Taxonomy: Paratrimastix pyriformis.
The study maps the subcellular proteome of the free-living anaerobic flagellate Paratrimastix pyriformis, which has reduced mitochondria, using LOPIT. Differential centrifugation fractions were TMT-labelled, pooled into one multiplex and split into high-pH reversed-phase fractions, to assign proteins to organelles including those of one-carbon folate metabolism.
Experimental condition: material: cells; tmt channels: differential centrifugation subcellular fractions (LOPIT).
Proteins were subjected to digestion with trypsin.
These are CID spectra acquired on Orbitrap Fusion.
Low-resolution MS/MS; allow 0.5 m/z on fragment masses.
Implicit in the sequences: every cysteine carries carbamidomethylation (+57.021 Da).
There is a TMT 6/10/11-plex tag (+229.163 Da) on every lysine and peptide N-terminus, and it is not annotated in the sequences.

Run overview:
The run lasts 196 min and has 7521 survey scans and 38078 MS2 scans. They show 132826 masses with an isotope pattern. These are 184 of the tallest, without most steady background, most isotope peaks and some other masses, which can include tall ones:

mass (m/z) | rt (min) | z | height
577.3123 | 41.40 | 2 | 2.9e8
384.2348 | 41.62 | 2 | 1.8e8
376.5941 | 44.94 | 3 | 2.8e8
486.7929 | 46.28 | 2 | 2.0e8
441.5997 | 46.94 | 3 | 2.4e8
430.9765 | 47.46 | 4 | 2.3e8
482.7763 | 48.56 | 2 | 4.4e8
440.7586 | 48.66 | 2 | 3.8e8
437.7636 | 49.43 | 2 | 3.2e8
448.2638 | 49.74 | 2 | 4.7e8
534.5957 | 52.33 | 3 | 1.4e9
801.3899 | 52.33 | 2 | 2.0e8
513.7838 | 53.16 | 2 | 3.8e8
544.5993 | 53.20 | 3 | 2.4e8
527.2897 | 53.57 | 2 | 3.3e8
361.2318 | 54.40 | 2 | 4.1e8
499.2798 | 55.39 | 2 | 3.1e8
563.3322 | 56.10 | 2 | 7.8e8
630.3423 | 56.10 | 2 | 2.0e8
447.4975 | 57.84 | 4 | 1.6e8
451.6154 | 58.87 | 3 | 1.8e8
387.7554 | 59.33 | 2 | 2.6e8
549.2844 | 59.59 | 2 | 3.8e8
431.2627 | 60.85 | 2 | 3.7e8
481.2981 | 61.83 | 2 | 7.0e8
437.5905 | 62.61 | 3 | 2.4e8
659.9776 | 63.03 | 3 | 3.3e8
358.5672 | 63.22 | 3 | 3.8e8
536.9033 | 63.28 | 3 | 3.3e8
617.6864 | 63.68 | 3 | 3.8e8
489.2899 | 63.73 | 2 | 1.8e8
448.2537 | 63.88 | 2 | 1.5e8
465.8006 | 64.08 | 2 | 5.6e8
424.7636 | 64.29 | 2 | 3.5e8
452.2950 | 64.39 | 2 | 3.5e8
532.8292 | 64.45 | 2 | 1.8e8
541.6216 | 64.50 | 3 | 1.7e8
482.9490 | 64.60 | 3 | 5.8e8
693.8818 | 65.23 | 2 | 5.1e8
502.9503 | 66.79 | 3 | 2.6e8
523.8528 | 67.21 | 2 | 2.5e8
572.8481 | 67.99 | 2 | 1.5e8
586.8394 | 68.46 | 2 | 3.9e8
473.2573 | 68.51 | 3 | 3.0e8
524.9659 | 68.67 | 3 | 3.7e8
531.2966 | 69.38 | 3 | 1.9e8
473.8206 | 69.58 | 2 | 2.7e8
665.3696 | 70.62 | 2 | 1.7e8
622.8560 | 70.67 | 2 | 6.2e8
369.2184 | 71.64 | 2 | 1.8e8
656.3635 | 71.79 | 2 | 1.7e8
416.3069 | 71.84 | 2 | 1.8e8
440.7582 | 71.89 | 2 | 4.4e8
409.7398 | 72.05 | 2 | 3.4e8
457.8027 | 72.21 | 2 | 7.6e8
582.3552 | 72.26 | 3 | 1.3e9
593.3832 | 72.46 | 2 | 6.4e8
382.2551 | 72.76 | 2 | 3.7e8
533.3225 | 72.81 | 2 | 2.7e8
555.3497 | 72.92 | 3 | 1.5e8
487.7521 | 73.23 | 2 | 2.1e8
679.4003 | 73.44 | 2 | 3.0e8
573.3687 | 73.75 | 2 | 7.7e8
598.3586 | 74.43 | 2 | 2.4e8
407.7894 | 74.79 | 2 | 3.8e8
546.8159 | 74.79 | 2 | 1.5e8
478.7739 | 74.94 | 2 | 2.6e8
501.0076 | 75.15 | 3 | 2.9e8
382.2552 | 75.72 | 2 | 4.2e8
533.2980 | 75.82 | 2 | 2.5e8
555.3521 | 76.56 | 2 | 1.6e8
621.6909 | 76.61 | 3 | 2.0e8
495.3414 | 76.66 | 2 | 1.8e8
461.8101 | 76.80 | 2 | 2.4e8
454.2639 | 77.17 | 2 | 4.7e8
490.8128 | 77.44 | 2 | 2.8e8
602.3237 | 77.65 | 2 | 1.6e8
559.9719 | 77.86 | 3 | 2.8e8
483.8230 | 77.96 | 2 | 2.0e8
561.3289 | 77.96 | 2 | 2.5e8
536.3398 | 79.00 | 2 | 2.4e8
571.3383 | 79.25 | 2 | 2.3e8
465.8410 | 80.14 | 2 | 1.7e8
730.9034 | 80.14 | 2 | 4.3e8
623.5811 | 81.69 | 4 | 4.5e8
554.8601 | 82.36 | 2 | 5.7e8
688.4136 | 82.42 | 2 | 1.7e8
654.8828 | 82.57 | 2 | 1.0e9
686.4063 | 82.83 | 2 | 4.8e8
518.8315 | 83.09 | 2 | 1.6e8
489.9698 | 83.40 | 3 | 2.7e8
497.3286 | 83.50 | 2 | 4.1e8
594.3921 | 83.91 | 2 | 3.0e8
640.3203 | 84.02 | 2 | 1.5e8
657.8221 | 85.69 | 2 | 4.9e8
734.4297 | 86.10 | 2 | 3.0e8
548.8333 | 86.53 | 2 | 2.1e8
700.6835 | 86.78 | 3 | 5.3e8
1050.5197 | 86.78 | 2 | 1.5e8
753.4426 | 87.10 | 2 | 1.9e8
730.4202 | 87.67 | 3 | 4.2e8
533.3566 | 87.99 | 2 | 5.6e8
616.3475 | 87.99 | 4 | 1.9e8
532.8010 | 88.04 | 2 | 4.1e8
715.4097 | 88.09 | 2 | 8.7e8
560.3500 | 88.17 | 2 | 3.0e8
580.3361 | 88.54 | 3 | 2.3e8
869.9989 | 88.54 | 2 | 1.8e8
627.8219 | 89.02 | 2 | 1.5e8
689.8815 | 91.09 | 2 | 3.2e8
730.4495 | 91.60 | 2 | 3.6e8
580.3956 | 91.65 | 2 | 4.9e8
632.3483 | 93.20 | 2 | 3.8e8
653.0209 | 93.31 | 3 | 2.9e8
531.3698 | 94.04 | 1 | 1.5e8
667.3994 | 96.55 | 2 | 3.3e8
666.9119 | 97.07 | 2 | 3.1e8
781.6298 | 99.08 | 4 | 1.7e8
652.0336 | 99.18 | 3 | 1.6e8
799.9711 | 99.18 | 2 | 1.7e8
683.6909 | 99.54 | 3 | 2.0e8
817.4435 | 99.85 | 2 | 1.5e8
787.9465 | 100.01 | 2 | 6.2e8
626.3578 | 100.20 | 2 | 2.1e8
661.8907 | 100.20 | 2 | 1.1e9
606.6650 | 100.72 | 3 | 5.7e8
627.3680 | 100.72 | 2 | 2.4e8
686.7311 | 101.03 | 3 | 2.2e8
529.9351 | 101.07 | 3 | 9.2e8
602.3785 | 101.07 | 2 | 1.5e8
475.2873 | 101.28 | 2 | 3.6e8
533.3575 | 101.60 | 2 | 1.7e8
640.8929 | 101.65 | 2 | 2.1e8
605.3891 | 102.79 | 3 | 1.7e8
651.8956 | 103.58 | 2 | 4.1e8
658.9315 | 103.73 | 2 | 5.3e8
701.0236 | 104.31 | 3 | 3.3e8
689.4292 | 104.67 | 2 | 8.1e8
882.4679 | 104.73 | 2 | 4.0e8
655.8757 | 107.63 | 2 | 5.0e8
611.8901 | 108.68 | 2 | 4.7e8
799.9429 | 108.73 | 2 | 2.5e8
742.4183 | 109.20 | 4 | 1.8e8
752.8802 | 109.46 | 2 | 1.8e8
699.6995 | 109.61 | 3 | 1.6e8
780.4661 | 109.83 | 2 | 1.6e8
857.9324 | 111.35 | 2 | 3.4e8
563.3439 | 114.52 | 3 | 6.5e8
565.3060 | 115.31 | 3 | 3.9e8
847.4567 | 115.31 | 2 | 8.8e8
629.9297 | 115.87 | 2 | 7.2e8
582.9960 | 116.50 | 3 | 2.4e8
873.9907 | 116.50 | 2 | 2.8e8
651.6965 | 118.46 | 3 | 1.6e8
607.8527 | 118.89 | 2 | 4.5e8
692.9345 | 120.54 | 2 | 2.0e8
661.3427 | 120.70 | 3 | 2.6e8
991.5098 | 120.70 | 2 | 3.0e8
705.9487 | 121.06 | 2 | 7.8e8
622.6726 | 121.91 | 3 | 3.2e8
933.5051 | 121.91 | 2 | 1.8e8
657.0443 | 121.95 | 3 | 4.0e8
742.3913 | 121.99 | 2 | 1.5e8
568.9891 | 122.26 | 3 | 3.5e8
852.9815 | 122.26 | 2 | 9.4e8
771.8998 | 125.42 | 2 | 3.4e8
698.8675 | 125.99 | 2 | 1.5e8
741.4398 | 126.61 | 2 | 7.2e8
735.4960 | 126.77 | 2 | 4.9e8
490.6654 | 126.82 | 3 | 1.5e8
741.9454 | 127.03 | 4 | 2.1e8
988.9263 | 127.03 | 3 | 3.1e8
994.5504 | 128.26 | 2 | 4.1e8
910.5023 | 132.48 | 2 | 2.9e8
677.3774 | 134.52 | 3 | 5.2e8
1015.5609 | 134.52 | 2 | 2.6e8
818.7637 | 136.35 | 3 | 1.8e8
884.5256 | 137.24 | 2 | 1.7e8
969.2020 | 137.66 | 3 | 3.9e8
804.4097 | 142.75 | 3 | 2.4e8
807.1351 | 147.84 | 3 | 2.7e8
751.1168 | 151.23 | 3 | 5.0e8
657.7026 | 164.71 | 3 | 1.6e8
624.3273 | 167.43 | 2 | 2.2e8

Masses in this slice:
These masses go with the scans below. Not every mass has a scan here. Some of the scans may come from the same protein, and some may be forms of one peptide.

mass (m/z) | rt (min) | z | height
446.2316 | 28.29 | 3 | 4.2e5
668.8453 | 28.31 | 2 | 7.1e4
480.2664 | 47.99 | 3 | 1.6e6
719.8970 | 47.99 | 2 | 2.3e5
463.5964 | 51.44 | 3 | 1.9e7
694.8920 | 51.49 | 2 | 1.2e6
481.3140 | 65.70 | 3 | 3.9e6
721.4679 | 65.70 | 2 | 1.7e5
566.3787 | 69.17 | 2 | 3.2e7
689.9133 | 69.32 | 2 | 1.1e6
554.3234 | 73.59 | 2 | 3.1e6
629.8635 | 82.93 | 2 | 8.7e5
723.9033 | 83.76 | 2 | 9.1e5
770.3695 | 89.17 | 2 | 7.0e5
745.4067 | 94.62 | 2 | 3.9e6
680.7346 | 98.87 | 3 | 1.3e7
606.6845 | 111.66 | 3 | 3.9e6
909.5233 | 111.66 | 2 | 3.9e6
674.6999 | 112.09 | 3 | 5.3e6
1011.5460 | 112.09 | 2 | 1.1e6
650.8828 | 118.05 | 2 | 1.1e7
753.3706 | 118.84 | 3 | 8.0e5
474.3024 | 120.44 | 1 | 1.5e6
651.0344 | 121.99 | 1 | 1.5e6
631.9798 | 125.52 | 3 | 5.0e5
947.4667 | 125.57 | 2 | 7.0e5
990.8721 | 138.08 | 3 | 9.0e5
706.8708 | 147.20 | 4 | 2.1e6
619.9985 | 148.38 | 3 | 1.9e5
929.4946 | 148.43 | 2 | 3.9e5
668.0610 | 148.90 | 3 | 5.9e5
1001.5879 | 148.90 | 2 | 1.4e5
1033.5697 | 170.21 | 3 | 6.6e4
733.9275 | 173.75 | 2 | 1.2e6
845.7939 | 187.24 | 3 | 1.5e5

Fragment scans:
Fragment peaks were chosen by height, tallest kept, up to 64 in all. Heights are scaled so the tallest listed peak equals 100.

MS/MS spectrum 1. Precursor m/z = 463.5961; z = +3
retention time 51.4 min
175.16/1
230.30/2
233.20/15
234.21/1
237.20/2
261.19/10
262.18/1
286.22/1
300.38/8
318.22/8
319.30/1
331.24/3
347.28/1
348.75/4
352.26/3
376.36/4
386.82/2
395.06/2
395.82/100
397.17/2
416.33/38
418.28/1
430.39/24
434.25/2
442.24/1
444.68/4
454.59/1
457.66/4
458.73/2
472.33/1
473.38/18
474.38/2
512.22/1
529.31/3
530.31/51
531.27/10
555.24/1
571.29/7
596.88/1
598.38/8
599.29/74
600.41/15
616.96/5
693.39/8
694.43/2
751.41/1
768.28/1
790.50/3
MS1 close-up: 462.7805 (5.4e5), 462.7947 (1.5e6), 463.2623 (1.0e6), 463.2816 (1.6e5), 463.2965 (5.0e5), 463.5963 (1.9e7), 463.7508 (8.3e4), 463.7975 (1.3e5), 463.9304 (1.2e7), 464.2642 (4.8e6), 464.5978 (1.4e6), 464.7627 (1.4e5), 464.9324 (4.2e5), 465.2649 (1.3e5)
Peaks accounted for: {"395.82": "y5++", "599.29": "b3+", "530.31": "y3+", "430.39": "b5++", "473.38": "y2+", "600.41": "b3+ M+1", "531.27": "y3+ M+1", "300.38": "b3++", "693.39": "y4+", "571.29": "a3+", "376.36": "y1+", "348.75": "b4++", "457.66": "precursor-H2O+++", "331.24": "b1+", "790.50": "y5+", "434.25": "a2+", "474.38": "y2+ M+1", "237.20": "y2++", "694.43": "y4+ M+1"}
Match: TMHPYGPK - 0.99

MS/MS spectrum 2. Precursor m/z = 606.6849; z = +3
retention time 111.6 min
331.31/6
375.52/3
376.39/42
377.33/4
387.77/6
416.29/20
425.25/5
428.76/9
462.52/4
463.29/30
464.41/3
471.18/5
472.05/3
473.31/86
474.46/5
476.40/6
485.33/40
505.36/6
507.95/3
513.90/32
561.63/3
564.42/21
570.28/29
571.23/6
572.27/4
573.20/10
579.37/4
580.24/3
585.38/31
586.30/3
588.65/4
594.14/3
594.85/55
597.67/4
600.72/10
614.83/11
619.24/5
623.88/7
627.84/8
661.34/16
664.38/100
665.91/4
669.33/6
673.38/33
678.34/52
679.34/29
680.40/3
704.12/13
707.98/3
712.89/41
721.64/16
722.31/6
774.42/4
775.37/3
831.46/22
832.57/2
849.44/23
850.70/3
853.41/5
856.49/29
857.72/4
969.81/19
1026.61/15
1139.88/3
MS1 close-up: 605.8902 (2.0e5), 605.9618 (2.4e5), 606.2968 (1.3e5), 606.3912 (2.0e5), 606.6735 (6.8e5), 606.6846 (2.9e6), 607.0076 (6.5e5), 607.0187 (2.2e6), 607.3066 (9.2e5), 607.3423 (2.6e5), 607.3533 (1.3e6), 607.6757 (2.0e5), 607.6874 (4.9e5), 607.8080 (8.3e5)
Peaks accounted for: {"678.34": "b11++", "376.39": "y1+", "712.89": "b12-H2O++", "485.33": "b7++", "513.90": "b8++", "463.29": "y2+", "570.28": "b9++", "856.49": "b6+", "849.44": "y6+", "831.46": "y6-H2O+", "564.42": "y3+", "416.29": "y6-H2O++", "969.81": "b7+", "661.34": "y4-H2O+", "1026.61": "b8+", "600.72": "precursor-H2O+++", "428.76": "b6++", "627.84": "b10++", "425.25": "y6++", "774.42": "y5-H2O+", "377.33": "y1+ M+1", "1139.88": "b9+", "464.41": "y2+ M+1", "832.57": "y6-H2O+ M+1"}
Match: ILDGNNIGLDTSK - 0.99

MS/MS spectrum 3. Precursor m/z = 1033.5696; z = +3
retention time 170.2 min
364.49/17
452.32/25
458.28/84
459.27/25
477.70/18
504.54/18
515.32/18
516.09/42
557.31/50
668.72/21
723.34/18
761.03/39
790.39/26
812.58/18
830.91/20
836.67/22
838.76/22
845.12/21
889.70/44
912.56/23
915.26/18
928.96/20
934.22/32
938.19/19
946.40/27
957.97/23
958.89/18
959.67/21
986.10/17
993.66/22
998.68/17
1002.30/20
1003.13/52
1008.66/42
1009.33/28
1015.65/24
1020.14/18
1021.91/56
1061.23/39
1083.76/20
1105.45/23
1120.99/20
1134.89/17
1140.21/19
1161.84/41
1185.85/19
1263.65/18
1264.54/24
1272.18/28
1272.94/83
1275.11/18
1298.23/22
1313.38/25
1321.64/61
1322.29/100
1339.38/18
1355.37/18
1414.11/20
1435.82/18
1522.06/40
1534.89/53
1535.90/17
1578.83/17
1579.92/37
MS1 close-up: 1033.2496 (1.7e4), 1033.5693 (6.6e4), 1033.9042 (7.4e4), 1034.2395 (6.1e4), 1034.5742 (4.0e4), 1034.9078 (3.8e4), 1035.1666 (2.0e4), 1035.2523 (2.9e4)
Peaks accounted for: {"458.28": "y3+", "1321.64": "b23++", "557.31": "y4+", "1008.66": "y8+", "761.03": "y13++", "1061.23": "y18++", "1272.18": "b22++", "946.40": "b16++", "790.39": "b13++", "459.27": "y3+ M+1", "838.76": "b14++", "1140.21": "y20++", "723.34": "b5+", "1578.83": "b13+"}
Match: ALDPPPTGMLLNEPQSSLPLQIVPWR - 0.90

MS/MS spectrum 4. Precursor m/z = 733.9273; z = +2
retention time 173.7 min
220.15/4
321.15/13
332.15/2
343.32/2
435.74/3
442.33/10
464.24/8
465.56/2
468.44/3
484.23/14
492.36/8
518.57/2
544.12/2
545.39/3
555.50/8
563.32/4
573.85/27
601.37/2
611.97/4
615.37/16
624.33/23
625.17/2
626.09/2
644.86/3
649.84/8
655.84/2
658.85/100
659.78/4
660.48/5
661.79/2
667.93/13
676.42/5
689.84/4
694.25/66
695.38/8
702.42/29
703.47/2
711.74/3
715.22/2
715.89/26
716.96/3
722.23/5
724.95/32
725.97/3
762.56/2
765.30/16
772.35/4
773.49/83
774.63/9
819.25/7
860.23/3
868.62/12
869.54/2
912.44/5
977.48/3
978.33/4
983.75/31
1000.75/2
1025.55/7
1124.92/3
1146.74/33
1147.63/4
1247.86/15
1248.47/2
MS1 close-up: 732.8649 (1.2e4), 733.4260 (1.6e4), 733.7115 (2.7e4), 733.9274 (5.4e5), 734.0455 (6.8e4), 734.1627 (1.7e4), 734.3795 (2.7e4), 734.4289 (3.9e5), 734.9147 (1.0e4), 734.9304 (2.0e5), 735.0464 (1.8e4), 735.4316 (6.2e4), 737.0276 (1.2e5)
Peaks accounted for: {"773.49": "b5+", "694.25": "y6+", "1146.74": "b8+", "724.95": "precursor-H2O++", "983.75": "b7+", "702.42": "b4+", "765.30": "y7+", "1247.86": "b9+", "484.23": "y4+", "321.15": "y3+", "442.33": "b2+", "774.63": "b5+ M+1", "695.38": "y6+ M+1", "555.50": "b3+", "1025.55": "y9+", "912.44": "y8+", "676.42": "y6-H2O+", "220.15": "y2+", "1147.63": "b8+ M+1", "703.47": "b4+ M+1", "343.32": "b1+"}
Match: IVLFAPLYTSN - 0.99

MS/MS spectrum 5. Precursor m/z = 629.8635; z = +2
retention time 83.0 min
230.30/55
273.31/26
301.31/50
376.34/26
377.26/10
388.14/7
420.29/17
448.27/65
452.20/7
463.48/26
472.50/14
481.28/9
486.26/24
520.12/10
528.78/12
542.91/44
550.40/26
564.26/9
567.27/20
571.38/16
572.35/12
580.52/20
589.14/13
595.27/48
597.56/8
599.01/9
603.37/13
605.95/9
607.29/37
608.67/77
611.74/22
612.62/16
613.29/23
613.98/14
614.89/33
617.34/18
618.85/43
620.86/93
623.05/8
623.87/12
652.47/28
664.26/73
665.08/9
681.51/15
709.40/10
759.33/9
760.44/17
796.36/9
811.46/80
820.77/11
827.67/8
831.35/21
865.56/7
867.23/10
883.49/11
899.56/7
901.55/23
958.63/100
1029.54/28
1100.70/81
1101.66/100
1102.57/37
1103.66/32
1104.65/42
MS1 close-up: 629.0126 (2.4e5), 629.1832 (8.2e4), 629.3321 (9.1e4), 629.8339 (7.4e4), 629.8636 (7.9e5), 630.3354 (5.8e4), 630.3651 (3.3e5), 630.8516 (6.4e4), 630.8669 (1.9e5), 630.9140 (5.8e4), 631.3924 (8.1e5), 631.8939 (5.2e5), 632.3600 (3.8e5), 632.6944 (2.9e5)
Peaks accounted for: {"958.63": "y7+", "620.86": "precursor-H2O++", "811.46": "y6+", "664.26": "y5+", "448.27": "b2+", "301.31": "b1+", "595.27": "b3+", "607.29": "y4+", "652.47": "b4+", "376.34": "y1+", "273.31": "a1+", "463.48": "y2+", "550.40": "y3+", "567.27": "a3+", "420.29": "a2+", "883.49": "b7+", "709.40": "b5+", "377.26": "y1+ M+1", "796.36": "b6+", "665.08": "y5+ M+1", "865.56": "b7-H2O+"}
Match: AFFGGSSK - 0.99

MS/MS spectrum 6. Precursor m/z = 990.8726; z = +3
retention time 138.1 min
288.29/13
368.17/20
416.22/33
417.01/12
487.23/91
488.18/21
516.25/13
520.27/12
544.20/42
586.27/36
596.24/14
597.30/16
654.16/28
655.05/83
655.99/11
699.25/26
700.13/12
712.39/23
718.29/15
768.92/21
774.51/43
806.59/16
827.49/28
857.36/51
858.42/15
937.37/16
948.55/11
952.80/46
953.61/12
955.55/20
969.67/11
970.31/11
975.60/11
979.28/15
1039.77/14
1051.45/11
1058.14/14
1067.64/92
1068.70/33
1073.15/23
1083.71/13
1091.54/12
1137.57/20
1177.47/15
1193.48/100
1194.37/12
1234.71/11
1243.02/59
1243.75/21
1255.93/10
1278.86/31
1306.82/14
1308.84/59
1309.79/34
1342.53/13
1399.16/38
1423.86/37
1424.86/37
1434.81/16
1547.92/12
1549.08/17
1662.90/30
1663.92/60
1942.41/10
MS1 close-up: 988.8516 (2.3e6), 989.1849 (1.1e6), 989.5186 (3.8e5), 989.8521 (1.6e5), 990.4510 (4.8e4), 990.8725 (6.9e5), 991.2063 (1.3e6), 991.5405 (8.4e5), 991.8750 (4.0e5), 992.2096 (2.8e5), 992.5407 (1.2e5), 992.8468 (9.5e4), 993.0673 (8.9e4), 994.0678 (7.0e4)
Peaks accounted for: {"1193.48": "b20++", "1067.64": "b8+", "487.23": "y4+", "655.05": "y11++", "1243.02": "b21++", "1308.84": "y11+", "857.36": "b6+", "952.80": "y17++", "774.51": "b13++", "544.20": "b3+", "1399.16": "b24++", "1423.86": "y12+", "1424.86": "y12+ M+1", "586.27": "y5+", "1309.79": "y11+ M+1", "1068.70": "b8+ M+1", "416.22": "y3+ or b1+", "1662.90": "b14+", "827.49": "y7+", "699.25": "y6+", "712.39": "y12++", "488.18": "y4+ M+1", "768.92": "y13++", "955.55": "y8+", "1434.81": "b12+", "858.42": "b6+ M+1", "718.29": "b12++", "1306.82": "b11+", "1083.71": "y9+", "288.29": "y2+", "516.25": "a3+", "1342.53": "b23++", "700.13": "y6+ M+1", "1547.92": "b13+"}
Match: WGAPSEPLPAAQLDPQQQQLVAQLR - 0.99

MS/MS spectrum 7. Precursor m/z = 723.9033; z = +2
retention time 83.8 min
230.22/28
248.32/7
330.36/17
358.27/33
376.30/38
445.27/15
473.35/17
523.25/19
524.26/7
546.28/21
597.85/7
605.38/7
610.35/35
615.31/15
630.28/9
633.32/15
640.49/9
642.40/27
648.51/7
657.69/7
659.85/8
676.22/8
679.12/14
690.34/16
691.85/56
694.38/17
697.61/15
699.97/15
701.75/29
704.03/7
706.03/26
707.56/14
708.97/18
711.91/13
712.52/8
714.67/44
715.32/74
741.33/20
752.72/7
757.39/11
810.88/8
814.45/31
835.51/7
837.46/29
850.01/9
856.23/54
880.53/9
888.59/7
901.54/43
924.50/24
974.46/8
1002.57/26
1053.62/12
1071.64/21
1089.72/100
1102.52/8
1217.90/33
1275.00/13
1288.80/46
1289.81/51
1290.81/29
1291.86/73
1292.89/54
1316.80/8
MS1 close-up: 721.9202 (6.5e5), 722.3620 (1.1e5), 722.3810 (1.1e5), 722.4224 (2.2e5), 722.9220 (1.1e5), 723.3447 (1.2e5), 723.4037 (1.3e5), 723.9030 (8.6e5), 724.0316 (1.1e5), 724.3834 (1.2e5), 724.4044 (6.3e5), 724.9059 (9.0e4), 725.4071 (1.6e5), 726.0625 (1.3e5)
Peaks accounted for: {"1089.72": "y8+", "715.32": "precursor-H2O++", "901.54": "y6+", "376.30": "y1+", "610.35": "y3+", "358.27": "b1+", "814.45": "y5+", "837.46": "b6+", "1002.57": "y7+", "924.50": "b7+", "1071.64": "b8+ or y8-H2O+", "546.28": "b3+", "523.25": "y2+", "330.36": "a1+", "690.34": "b5+", "445.27": "b2+", "633.32": "b4+", "615.31": "b4-H2O+", "1053.62": "b8-H2O+", "757.39": "y4+", "524.26": "y2+ M+1", "605.38": "a4+"}
Match: QSTSGFSFK - 0.99

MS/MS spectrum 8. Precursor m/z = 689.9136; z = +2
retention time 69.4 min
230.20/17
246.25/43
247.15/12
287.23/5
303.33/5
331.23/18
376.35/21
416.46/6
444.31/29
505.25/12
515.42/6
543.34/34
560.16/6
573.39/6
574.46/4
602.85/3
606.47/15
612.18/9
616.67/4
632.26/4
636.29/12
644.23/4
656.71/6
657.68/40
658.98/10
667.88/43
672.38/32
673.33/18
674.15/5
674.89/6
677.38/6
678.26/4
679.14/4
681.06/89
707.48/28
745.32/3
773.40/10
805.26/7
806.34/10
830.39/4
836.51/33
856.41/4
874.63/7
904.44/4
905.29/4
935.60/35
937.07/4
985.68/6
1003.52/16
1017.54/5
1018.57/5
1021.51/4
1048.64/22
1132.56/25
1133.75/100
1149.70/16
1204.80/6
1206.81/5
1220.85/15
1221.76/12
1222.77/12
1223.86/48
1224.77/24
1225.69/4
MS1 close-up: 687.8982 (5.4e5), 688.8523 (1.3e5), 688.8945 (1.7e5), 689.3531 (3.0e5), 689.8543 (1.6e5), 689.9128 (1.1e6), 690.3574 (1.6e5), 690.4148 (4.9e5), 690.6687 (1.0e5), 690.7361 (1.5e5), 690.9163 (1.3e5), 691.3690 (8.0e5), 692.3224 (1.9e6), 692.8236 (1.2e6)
Peaks accounted for: {"681.06": "precursor-H2O++", "935.60": "y6+", "543.34": "b3+", "836.51": "y5+", "672.38": "b4+", "444.31": "b2+", "707.48": "y4+", "1048.64": "y7+", "376.35": "y1+", "331.23": "b1+", "673.33": "b4+ M+1", "1003.52": "b7+", "606.47": "y3+", "505.25": "y2+", "773.40": "b5+", "874.63": "b6+", "416.46": "a2+", "515.42": "a3+", "985.68": "b7-H2O+", "303.33": "a1+"}
Match: TIVETTEK - 0.99

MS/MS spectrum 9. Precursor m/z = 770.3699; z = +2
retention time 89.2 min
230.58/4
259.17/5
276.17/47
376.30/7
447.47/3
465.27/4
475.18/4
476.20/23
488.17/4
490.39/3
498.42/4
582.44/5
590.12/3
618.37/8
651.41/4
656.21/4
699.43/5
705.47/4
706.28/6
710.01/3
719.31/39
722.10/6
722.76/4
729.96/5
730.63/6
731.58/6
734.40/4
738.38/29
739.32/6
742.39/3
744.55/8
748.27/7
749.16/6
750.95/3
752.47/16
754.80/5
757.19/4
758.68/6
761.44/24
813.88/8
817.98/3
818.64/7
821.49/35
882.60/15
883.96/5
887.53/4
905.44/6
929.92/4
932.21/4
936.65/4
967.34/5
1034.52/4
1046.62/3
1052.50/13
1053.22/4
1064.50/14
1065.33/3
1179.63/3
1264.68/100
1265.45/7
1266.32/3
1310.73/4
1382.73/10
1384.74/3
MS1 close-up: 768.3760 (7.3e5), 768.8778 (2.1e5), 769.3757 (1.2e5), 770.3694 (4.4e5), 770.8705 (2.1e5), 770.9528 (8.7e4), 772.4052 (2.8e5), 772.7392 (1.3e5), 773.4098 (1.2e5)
Peaks accounted for: {"1264.68": "b9+", "276.17": "y2+", "719.31": "b4+", "821.49": "y7+", "761.44": "precursor-H2O++", "476.20": "b2+", "1064.50": "y9+", "1052.50": "b7+", "618.37": "y5-NH3+", "905.44": "b6+", "259.17": "y2-NH3+", "887.53": "b6-H2O+", "1034.52": "b7-H2O+", "488.17": "y4+", "1065.33": "y9+ M+1", "1179.63": "y10+"}
Match: MDQDVSFPDTR - 0.99

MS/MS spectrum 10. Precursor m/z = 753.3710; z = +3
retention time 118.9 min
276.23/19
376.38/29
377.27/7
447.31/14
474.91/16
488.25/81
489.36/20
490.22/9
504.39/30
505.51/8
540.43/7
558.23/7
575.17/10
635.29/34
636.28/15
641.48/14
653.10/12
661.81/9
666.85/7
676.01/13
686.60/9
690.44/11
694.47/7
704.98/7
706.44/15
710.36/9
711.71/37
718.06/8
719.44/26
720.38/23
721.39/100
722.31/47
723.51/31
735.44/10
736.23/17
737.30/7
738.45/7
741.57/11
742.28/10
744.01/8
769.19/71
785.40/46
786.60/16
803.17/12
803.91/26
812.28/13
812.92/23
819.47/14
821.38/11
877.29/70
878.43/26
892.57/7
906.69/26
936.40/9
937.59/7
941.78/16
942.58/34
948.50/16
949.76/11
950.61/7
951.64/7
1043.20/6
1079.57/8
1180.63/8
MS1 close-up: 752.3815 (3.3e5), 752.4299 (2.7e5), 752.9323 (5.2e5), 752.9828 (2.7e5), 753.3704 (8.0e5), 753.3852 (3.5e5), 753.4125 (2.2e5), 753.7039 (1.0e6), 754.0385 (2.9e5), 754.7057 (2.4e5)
Relative to scan 9, this peptide measures about 718.37 Da heavier. The peaks in common include that scan's y2+, y4+ and y7+.
Peaks accounted for: {"488.25": "y4+", "769.19": "b11++", "722.31": "y6+", "785.40": "b5+", "635.29": "y5+", "719.44": "b10++", "489.36": "y4+ M+1", "276.23": "y2+", "948.50": "b6+", "474.91": "b6++", "636.28": "y5+ M+1", "812.28": "b12++", "821.38": "y7+", "710.36": "b10-H2O++", "661.81": "b9++", "936.40": "y8+", "1079.57": "b7+", "558.23": "b3+"}
Match: QSIQVYMDQDVSFPDTR - 0.99

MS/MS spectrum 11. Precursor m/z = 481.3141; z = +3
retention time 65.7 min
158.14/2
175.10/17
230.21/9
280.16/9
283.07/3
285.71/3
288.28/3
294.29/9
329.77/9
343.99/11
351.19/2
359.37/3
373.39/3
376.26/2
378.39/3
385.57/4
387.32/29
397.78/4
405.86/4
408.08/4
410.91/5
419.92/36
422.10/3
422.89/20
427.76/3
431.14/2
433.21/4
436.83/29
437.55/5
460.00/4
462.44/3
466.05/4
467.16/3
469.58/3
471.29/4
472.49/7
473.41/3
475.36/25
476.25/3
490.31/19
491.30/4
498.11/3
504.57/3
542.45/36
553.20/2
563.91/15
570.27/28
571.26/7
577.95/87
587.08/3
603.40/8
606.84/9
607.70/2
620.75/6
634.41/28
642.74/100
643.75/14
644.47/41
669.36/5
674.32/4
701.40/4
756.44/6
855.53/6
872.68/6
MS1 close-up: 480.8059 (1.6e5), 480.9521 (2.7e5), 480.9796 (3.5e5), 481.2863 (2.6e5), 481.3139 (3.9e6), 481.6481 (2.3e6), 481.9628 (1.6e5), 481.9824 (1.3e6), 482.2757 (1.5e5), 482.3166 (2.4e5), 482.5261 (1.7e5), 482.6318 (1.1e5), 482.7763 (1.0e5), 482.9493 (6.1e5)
Peaks accounted for: {"577.95": "b7++", "542.45": "b6++", "387.32": "b3++", "436.83": "b4++", "570.27": "y5+", "634.41": "b8++", "475.36": "precursor-H2O+++", "175.10": "y1+", "343.99": "b2++", "294.29": "b1++", "571.26": "y5+ M+1", "872.68": "b4+", "855.53": "y8+", "288.28": "y2+", "359.37": "y3+", "285.71": "y5++"}
Match: KVSVPNAIR - 0.99

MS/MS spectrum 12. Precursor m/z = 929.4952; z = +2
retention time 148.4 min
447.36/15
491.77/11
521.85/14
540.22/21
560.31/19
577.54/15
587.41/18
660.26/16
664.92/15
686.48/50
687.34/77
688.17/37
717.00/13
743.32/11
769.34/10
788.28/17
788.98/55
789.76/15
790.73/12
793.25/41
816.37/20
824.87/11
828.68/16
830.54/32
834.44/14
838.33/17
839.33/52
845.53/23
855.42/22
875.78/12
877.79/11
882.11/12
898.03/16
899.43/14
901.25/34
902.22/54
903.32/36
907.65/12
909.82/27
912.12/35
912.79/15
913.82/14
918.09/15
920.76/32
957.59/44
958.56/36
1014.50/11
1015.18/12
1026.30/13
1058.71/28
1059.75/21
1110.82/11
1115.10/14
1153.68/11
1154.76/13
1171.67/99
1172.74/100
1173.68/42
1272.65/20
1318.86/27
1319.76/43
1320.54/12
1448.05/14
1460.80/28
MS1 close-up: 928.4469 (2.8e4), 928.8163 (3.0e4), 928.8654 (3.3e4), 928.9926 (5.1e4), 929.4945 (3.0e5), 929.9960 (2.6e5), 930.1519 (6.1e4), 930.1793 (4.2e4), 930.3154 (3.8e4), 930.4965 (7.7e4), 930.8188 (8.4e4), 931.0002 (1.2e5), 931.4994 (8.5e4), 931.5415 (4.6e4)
Peaks accounted for: {"1172.74": "y10+", "1171.67": "b10+", "687.34": "y5+", "686.48": "b5+", "957.59": "b8+", "1173.68": "y10+ M+1", "688.17": "y5+ M+1", "901.25": "y7+", "920.76": "precursor-H2O++", "1058.71": "b9+", "1318.86": "b11+", "540.22": "y4+", "1059.75": "b9+ M+1", "587.41": "b4+", "1014.50": "y8+", "1153.68": "b10-H2O+", "743.32": "b6+"}
Match: ATNAVGTITLFQETY - 0.99

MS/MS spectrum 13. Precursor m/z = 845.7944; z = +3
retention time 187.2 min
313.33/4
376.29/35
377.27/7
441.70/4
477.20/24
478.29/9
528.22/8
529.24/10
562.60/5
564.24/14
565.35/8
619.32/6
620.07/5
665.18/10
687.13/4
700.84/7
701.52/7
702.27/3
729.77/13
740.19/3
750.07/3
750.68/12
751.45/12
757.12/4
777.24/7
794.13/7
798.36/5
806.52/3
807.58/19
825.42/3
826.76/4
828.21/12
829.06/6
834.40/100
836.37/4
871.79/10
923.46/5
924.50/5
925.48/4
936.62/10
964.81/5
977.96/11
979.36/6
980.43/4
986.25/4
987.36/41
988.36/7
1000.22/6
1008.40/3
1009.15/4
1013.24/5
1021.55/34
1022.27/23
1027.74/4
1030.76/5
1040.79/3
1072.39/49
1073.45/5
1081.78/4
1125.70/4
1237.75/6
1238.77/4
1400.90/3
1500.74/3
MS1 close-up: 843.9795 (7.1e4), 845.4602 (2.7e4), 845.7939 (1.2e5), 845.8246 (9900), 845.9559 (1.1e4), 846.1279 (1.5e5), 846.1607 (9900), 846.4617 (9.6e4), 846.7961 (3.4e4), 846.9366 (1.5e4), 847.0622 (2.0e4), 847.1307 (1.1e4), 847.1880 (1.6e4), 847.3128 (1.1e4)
Peaks accounted for: {"987.36": "y15-H2O++ or y15-NH3++", "376.29": "y1+", "477.20": "y2+", "564.24": "y3+", "750.68": "b11++", "977.96": "b15-H2O++ or b15-NH3++", "871.79": "b13++", "665.18": "y4+", "478.29": "y2+ M+1", "528.22": "b3-NH3+", "700.84": "b10++", "377.27": "y1+ M+1", "619.32": "b9++", "1237.75": "b9+", "923.46": "y6+", "1238.77": "b9+ M+1"}
Match: SLDPTAYFIYVIEETSTK - 0.95

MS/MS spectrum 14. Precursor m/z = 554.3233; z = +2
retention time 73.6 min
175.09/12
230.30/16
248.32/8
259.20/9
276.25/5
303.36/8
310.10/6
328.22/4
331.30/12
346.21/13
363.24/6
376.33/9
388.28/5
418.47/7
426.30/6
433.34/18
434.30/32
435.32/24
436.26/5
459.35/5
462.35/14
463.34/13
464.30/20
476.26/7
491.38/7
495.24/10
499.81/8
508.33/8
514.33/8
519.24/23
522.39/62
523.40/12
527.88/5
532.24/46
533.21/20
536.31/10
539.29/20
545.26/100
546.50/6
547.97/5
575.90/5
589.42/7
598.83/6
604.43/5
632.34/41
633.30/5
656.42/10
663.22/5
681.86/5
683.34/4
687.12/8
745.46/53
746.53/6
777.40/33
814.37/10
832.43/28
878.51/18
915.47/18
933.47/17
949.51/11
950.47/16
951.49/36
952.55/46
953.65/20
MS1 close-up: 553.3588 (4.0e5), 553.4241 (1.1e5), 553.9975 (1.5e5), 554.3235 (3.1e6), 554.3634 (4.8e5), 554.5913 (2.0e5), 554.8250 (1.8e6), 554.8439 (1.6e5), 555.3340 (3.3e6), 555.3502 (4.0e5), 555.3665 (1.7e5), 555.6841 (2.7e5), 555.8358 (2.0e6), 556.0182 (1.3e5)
Peaks accounted for: {"545.26": "precursor-H2O++", "745.46": "b5+", "632.34": "b4+", "777.40": "y7+", "832.43": "b6+", "519.24": "b3+", "915.47": "b7-H2O+", "933.47": "b7+", "346.21": "y3-NH3+", "331.30": "b1+", "175.09": "y1+", "814.37": "b6-H2O+", "259.20": "y2-NH3+", "589.42": "y5+", "476.26": "y4+", "491.38": "a3+", "363.24": "y3+", "746.53": "b5+ M+1", "604.43": "a4+", "388.28": "b2+", "633.30": "b4+ M+1", "276.25": "y2+"}
Match: TGMILSTR - 0.99

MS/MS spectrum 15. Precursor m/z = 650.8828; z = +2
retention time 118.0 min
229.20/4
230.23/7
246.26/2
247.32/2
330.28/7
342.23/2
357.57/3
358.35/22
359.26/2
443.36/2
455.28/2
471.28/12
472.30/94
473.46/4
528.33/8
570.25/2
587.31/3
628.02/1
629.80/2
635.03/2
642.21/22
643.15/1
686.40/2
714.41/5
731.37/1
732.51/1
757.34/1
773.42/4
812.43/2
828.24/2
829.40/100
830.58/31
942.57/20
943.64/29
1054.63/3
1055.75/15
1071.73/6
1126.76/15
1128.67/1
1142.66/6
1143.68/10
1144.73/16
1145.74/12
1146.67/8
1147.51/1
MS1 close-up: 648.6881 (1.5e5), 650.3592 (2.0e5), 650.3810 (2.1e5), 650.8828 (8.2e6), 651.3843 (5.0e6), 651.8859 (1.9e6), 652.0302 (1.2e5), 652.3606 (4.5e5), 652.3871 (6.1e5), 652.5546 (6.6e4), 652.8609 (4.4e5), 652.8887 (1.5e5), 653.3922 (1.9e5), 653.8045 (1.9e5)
Peaks accounted for: {"829.40": "b5+", "472.30": "y4+", "943.64": "y8+", "358.35": "b1+", "642.21": "precursor-H2O++", "942.57": "b6+", "1055.75": "b7+", "1126.76": "b8+", "471.28": "b2+", "528.33": "b3+", "330.28": "a1+", "714.41": "b4+", "473.46": "y4+ M+1", "773.42": "y6+", "229.20": "y2-NH3+", "587.31": "y5+", "443.36": "a2+", "342.23": "y3-NH3+", "359.26": "y3+"}
Match: QLGWDLIAR - 0.99

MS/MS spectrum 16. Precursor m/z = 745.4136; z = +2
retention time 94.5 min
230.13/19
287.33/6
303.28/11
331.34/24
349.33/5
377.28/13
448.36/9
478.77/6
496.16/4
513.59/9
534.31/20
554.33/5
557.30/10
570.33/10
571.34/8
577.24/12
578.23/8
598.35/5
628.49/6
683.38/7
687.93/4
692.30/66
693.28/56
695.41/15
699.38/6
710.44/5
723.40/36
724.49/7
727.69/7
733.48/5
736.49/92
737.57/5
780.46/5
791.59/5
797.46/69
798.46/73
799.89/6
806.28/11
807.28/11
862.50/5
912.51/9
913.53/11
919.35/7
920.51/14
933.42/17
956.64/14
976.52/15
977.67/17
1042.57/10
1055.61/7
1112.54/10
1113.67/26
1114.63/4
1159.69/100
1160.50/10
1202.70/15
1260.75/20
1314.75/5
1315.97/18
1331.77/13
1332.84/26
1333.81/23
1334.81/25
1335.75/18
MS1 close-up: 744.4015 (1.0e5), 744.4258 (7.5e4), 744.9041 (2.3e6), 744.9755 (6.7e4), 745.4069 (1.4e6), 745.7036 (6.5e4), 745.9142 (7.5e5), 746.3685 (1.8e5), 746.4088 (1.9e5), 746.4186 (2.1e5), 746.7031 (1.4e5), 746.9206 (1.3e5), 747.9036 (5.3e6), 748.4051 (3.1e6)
Peaks accounted for: {"1159.69": "y10+", "736.49": "precursor-H2O++", "331.34": "b1+", "534.31": "y4+", "1315.97": "b10+", "933.42": "y8+", "1202.70": "b9+", "956.64": "b7+", "303.28": "a1+", "1160.50": "y10+ M+1", "557.30": "b3+", "1055.61": "b8+", "628.49": "b4+", "699.38": "b5+", "862.50": "y7+", "791.59": "y6+"}
Match: TPEAAQEVFLR - 0.99

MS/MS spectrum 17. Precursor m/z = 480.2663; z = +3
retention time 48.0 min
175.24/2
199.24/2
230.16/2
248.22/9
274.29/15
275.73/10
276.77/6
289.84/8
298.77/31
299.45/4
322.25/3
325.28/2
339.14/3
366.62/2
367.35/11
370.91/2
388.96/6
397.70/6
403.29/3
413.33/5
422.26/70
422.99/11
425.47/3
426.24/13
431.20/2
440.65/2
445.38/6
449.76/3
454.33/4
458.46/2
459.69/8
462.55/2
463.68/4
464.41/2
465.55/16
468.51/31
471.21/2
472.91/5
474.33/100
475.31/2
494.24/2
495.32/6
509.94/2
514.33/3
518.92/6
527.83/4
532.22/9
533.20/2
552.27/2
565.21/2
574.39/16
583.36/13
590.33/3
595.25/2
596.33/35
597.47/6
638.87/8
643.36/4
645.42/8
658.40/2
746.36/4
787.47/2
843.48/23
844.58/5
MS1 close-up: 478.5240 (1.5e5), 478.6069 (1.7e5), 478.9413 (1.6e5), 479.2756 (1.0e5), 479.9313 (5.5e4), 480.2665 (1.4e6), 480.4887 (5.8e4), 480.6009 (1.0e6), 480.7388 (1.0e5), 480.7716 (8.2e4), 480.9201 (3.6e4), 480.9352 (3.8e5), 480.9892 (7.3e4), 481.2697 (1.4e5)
Peaks accounted for: {"474.33": "precursor-H2O+++", "422.26": "y7++", "596.33": "b3+", "298.77": "b3++", "843.48": "y7+", "574.39": "b8-H2O++", "274.29": "y2+", "583.36": "b8++", "367.35": "b1+", "248.22": "b2++", "532.22": "y4+", "645.42": "y5+", "518.92": "b7++", "397.70": "b5++", "495.32": "b2+", "597.47": "b3+ M+1", "472.91": "y8++", "844.58": "y7+ M+1", "454.33": "b6++", "746.36": "y6+", "514.33": "y4-H2O+", "403.29": "y3+", "175.24": "y1+", "533.20": "y4+ M+1"}
Match: HQTPTLEEVR - 0.99

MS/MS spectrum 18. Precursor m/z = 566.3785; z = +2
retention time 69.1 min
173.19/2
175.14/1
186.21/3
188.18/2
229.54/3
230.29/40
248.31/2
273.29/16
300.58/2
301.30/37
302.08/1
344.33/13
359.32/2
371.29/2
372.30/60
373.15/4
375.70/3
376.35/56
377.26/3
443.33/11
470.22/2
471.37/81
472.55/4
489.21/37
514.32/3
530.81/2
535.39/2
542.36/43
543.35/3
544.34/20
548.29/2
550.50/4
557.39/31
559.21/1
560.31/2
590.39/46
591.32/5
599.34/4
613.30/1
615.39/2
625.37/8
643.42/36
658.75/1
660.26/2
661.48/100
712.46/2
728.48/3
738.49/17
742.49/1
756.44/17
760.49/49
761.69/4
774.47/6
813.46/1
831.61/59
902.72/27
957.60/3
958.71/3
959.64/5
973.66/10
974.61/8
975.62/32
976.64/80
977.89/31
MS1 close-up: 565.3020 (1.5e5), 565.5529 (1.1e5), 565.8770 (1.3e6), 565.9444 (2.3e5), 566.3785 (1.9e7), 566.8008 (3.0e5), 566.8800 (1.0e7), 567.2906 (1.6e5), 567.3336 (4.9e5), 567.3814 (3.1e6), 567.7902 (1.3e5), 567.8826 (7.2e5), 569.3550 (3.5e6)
Peaks accounted for: {"471.37": "y2-H2O+", "372.30": "b2+", "831.61": "y6+", "376.35": "y1+", "760.49": "y5+", "301.30": "b1+", "489.21": "y2+", "643.42": "b5+", "557.39": "precursor-H2O++", "756.44": "b6+", "738.49": "b6-H2O+", "273.29": "a1+", "344.33": "a2+", "443.33": "b3+", "625.37": "b5-H2O+", "472.55": "y2-H2O+ M+1", "373.15": "b2+ M+1", "377.26": "y1+ M+1", "728.48": "a6+", "615.39": "a5+"}
Match: AAASLLK - 0.90

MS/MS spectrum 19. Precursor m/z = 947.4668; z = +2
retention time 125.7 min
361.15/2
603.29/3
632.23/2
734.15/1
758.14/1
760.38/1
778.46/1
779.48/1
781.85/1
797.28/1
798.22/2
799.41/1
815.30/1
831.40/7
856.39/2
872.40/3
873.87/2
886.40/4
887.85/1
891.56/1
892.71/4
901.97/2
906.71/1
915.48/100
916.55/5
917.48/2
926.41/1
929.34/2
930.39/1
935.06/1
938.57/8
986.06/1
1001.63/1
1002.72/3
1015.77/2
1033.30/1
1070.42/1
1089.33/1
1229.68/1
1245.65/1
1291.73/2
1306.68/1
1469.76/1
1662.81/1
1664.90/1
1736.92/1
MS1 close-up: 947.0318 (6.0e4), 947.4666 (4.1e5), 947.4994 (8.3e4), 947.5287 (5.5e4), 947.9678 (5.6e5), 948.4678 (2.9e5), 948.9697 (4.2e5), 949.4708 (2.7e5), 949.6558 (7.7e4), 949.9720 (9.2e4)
Peaks accounted for: {"938.57": "precursor-H2O++", "831.40": "b5+", "603.29": "y5+", "361.15": "y3+", "1662.81": "b12+"}
Match: CLEQAIAM(ox)ELEEGR - 0.90

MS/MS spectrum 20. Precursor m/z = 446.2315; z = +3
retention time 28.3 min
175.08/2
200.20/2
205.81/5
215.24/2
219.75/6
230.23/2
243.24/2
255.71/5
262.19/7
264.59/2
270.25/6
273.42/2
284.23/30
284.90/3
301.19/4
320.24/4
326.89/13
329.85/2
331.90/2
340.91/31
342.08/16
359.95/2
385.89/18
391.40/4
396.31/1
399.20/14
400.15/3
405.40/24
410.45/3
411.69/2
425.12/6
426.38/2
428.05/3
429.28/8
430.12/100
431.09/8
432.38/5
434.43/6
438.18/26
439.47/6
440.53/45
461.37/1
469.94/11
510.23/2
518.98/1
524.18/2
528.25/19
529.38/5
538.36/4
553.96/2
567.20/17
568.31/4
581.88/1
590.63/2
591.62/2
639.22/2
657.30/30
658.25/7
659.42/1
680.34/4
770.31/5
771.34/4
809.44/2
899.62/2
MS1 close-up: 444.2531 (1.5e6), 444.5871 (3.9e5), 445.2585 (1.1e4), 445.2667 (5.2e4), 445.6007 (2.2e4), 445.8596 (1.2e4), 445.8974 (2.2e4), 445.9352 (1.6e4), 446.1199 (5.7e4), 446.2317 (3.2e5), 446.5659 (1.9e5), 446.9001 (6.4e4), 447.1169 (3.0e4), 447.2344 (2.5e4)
Peaks accounted for: {"440.53": "precursor-H2O+++", "340.91": "b4++", "657.30": "y5+", "284.23": "b3++", "438.18": "b2+", "405.40": "b5++", "528.25": "y4+", "385.89": "y6++", "567.20": "b3+", "399.20": "y3+", "469.94": "b6++", "658.25": "y5+ M+1", "262.19": "y2+", "770.31": "y6+", "529.38": "y4+ M+1", "568.31": "b3+ M+1", "680.34": "b4+", "538.36": "b7++", "301.19": "b1+", "400.15": "y3+ M+1", "200.20": "y3++", "809.44": "b5+"}
Match: AHELEEHSR - 0.99

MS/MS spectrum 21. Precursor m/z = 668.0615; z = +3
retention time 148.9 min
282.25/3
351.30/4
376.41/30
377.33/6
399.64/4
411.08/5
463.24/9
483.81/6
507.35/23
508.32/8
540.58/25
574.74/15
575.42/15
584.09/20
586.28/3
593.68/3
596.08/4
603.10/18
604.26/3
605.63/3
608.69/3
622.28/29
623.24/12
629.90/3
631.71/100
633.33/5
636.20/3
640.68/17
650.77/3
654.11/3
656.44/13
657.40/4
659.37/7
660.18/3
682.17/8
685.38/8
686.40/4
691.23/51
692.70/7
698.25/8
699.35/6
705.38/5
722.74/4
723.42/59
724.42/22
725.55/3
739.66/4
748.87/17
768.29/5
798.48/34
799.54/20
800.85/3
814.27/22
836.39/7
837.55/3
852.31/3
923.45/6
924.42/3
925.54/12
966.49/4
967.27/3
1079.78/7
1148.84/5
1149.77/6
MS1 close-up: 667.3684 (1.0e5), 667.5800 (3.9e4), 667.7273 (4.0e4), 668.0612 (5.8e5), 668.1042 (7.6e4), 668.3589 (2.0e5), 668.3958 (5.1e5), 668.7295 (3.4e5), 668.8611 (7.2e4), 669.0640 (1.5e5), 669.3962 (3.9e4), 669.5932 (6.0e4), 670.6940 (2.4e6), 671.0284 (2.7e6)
Peaks accounted for: {"631.71": "b10-H2O++", "723.42": "y4+", "691.23": "b11++", "798.48": "b5+", "376.41": "y1+", "622.28": "y3+", "540.58": "b8++", "507.35": "y2+", "814.27": "b13++", "724.42": "y4+ M+1", "799.54": "b5+ M+1", "584.09": "b9++", "603.10": "y9++", "640.68": "b10++", "748.87": "b12++", "623.24": "y3+ M+1", "682.17": "b11-H2O++", "508.32": "y2+ M+1", "685.38": "b4+", "659.37": "y10++", "836.39": "y5+", "1079.78": "b8+", "483.81": "b7++", "377.33": "y1+ M+1", "923.45": "y6+", "705.38": "y4-H2O+", "686.40": "b4+ M+1", "966.49": "b7+", "837.55": "y5+ M+1", "924.42": "y6+ M+1"}
Match: INVEIPALSITDMK - 0.99

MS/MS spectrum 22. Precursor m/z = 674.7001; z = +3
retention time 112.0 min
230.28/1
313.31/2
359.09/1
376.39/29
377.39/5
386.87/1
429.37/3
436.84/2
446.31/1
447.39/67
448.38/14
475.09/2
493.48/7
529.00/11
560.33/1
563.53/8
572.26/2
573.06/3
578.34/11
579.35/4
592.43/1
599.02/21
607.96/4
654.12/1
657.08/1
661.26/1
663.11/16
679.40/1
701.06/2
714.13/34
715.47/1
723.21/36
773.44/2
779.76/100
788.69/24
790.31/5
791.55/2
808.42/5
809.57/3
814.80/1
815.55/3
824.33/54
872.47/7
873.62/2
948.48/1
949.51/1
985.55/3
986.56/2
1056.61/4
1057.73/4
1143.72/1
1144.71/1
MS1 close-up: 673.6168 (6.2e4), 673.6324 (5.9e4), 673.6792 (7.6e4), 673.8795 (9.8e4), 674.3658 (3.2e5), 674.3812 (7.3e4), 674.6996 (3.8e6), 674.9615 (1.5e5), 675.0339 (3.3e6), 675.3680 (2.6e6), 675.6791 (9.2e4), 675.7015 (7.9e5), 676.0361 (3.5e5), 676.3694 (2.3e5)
Peaks accounted for: {"779.76": "b13-H2O++", "447.39": "y2+", "824.33": "b14++", "723.21": "b12++", "714.13": "b12-H2O++", "376.39": "y1+", "788.69": "b13++", "599.02": "b10-H2O++", "448.38": "y2+ M+1", "578.34": "y3+", "529.00": "b8++", "563.53": "b9-H2O++", "493.48": "b7++", "872.47": "b6+", "808.42": "y5+", "377.39": "y1+ M+1", "1056.61": "b8+", "1057.73": "b8+ M+1", "607.96": "b10++", "579.35": "y3+ M+1", "429.37": "y2-H2O+", "985.55": "b7+", "809.57": "y5+ M+1", "873.62": "b6+ M+1", "572.26": "b9++", "986.56": "b7+ M+1"}
Match: VEEEGVLASAETMAK - 0.99

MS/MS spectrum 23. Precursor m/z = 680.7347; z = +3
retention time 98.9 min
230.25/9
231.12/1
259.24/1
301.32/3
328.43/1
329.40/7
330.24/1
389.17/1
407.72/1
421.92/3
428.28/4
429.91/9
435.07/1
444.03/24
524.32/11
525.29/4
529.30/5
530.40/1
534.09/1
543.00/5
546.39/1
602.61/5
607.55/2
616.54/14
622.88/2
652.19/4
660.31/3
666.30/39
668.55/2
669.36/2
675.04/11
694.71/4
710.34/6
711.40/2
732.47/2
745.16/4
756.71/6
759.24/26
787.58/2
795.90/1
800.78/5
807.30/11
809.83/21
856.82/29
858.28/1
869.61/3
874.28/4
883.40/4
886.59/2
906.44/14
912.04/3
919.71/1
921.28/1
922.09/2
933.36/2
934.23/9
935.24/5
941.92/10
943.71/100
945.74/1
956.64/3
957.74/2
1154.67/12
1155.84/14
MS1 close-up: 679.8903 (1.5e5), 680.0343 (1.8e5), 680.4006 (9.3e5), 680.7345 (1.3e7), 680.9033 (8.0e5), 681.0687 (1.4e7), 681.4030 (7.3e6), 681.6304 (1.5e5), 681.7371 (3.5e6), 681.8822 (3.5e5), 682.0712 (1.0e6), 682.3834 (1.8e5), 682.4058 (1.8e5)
Peaks accounted for: {"666.30": "b8++", "856.82": "y13++", "759.24": "b10++", "444.03": "b4++", "809.83": "b11++", "616.54": "b7++", "1154.67": "y10+", "807.30": "y12++", "524.32": "y4+", "675.04": "precursor-H2O+++", "329.40": "b1+", "710.34": "y6+", "756.71": "y11++", "543.00": "b6++", "694.71": "b9++", "883.40": "b12++", "525.29": "y4+ M+1", "428.28": "b2+", "301.32": "a1+", "869.61": "b4-NH3+", "956.64": "y8+", "957.74": "y8+ M+1", "711.40": "y6+ M+1"}
Match: VVTKPTFVGETFTR - 0.99

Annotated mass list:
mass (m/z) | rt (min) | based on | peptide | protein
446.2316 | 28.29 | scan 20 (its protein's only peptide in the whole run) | AHELEEHSR | Zinc finger protein (A0ABQ8UP74) (rests on one peptide)
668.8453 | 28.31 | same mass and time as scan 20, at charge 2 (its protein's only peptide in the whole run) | AHELEEHSR | Zinc finger protein (A0ABQ8UP74) (rests on one peptide)
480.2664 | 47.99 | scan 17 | HQTPTLEEVR | Hydrogenase maturase (A0ABQ8UWZ2)
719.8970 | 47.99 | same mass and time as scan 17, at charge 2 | HQTPTLEEVR | Hydrogenase maturase (A0ABQ8UWZ2)
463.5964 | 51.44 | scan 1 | TMHPYGPK | Hydrogenase maturase (A0ABQ8UWZ2)
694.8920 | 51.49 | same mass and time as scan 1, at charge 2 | TMHPYGPK | Hydrogenase maturase (A0ABQ8UWZ2)
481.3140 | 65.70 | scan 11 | KVSVPNAIR | Alpha-soluble NSF attachment protein (A0ABQ8UKZ0)
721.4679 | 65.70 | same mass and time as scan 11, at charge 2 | KVSVPNAIR | Alpha-soluble NSF attachment protein (A0ABQ8UKZ0)
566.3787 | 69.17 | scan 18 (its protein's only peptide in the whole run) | AAASLLK | Uncharacterized protein (A0ABQ8UD31) (rests on one peptide)
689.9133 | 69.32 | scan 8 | TIVETTEK | Ribose-phosphate pyrophosphokinase 4 (A0ABQ8UP33)
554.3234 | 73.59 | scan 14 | TGMILSTR | Hydrogenase maturase (A0ABQ8UWZ2)
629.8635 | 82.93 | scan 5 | AFFGGSSK | Alpha-soluble NSF attachment protein (A0ABQ8UKZ0)
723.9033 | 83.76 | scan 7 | QSTSGFSFK | TRF2/HOY1 PH-like domain-containing protein (A0ABQ8U761)
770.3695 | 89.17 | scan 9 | MDQDVSFPDTR | Alpha-soluble NSF attachment protein (A0ABQ8UKZ0)
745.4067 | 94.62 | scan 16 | TPEAAQEVFLR | TRF2/HOY1 PH-like domain-containing protein (A0ABQ8U761)
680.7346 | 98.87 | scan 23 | VVTKPTFVGETFTR | Ribosome biogenesis protein NSA2 (A0ABQ8UME6)
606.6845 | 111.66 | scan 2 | ILDGNNIGLDTSK | Ribose-phosphate pyrophosphokinase 4 (A0ABQ8UP33)
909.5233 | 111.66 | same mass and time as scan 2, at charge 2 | ILDGNNIGLDTSK | Ribose-phosphate pyrophosphokinase 4 (A0ABQ8UP33)
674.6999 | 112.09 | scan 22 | VEEEGVLASAETMAK | Ribose-phosphate pyrophosphokinase 4 (A0ABQ8UP33)
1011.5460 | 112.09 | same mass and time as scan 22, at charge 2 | VEEEGVLASAETMAK | Ribose-phosphate pyrophosphokinase 4 (A0ABQ8UP33)
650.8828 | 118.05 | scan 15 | QLGWDLIAR | Hydrogenase maturase (A0ABQ8UWZ2)
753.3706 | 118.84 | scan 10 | QSIQVYMDQDVSFPDTR | Alpha-soluble NSF attachment protein (A0ABQ8UKZ0)
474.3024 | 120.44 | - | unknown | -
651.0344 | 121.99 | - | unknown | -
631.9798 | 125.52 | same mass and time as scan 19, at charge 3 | CLEQAIAM(ox)ELEEGR | Alpha-soluble NSF attachment protein (A0ABQ8UKZ0)
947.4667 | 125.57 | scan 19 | CLEQAIAM(ox)ELEEGR | Alpha-soluble NSF attachment protein (A0ABQ8UKZ0)
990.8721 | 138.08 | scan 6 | WGAPSEPLPAAQLDPQQQQLVAQLR | Ribosome biogenesis protein NSA2 (A0ABQ8UME6)
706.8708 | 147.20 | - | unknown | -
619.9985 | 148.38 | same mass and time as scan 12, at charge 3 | ATNAVGTITLFQETY | Hydrogenase maturase (A0ABQ8UWZ2)
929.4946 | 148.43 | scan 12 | ATNAVGTITLFQETY | Hydrogenase maturase (A0ABQ8UWZ2)
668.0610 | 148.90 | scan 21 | INVEIPALSITDMK | Hydrogenase maturase (A0ABQ8UWZ2)
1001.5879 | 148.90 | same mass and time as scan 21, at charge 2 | INVEIPALSITDMK | Hydrogenase maturase (A0ABQ8UWZ2)
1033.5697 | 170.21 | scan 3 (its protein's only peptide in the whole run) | ALDPPPTGMLLNEPQSSLPLQIVPWR | Formate/nitrite family transporter (A0ABQ8UC40) (rests on one peptide)
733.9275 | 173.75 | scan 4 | IVLFAPLYTSN | Hydrogenase maturase (A0ABQ8UWZ2)
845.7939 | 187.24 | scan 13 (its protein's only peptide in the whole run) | SLDPTAYFIYVIEETSTK | Glucosamine 6-phosphate N-acetyltransferase (A0ABQ8UQG8) (rests on one peptide)

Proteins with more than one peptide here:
- Scans 1, 4, 12, 14, 15, 17 and 21: 7 peptides of Hydrogenase maturase (PAPYR_1252, A0ABQ8UWZ2). These scans cover residues 35-44, 109-119, 198-211, 215-229, 236-243, 340-347 and 597-605 of its 635 residues.
- Scans 2, 8 and 22: 3 peptides of Ribose-phosphate pyrophosphokinase 4 (PAPYR_3596, A0ABQ8UP33). These scans cover residues 134-148, 241-253 and 339-346 of its 380 residues.
- Scans 5, 9, 10, 11 and 19: 5 peptides of Alpha-soluble NSF attachment protein (PAPYR_4886, A0ABQ8UKZ0). These scans cover residues 18-25, 82-104 and 212-228 of its 283 residues.
- Scans 6 and 23: 2 peptides of Ribosome biogenesis protein NSA2 (PAPYR_5619, A0ABQ8UME6). These scans cover residues 911-935 and 1824-1837 of its 2323 residues.
- Scans 7 and 16: 2 peptides of TRF2/HOY1 PH-like domain-containing protein (PAPYR_10708, A0ABQ8U761). These scans cover residues 230-240 and 479-487 of its 1423 residues.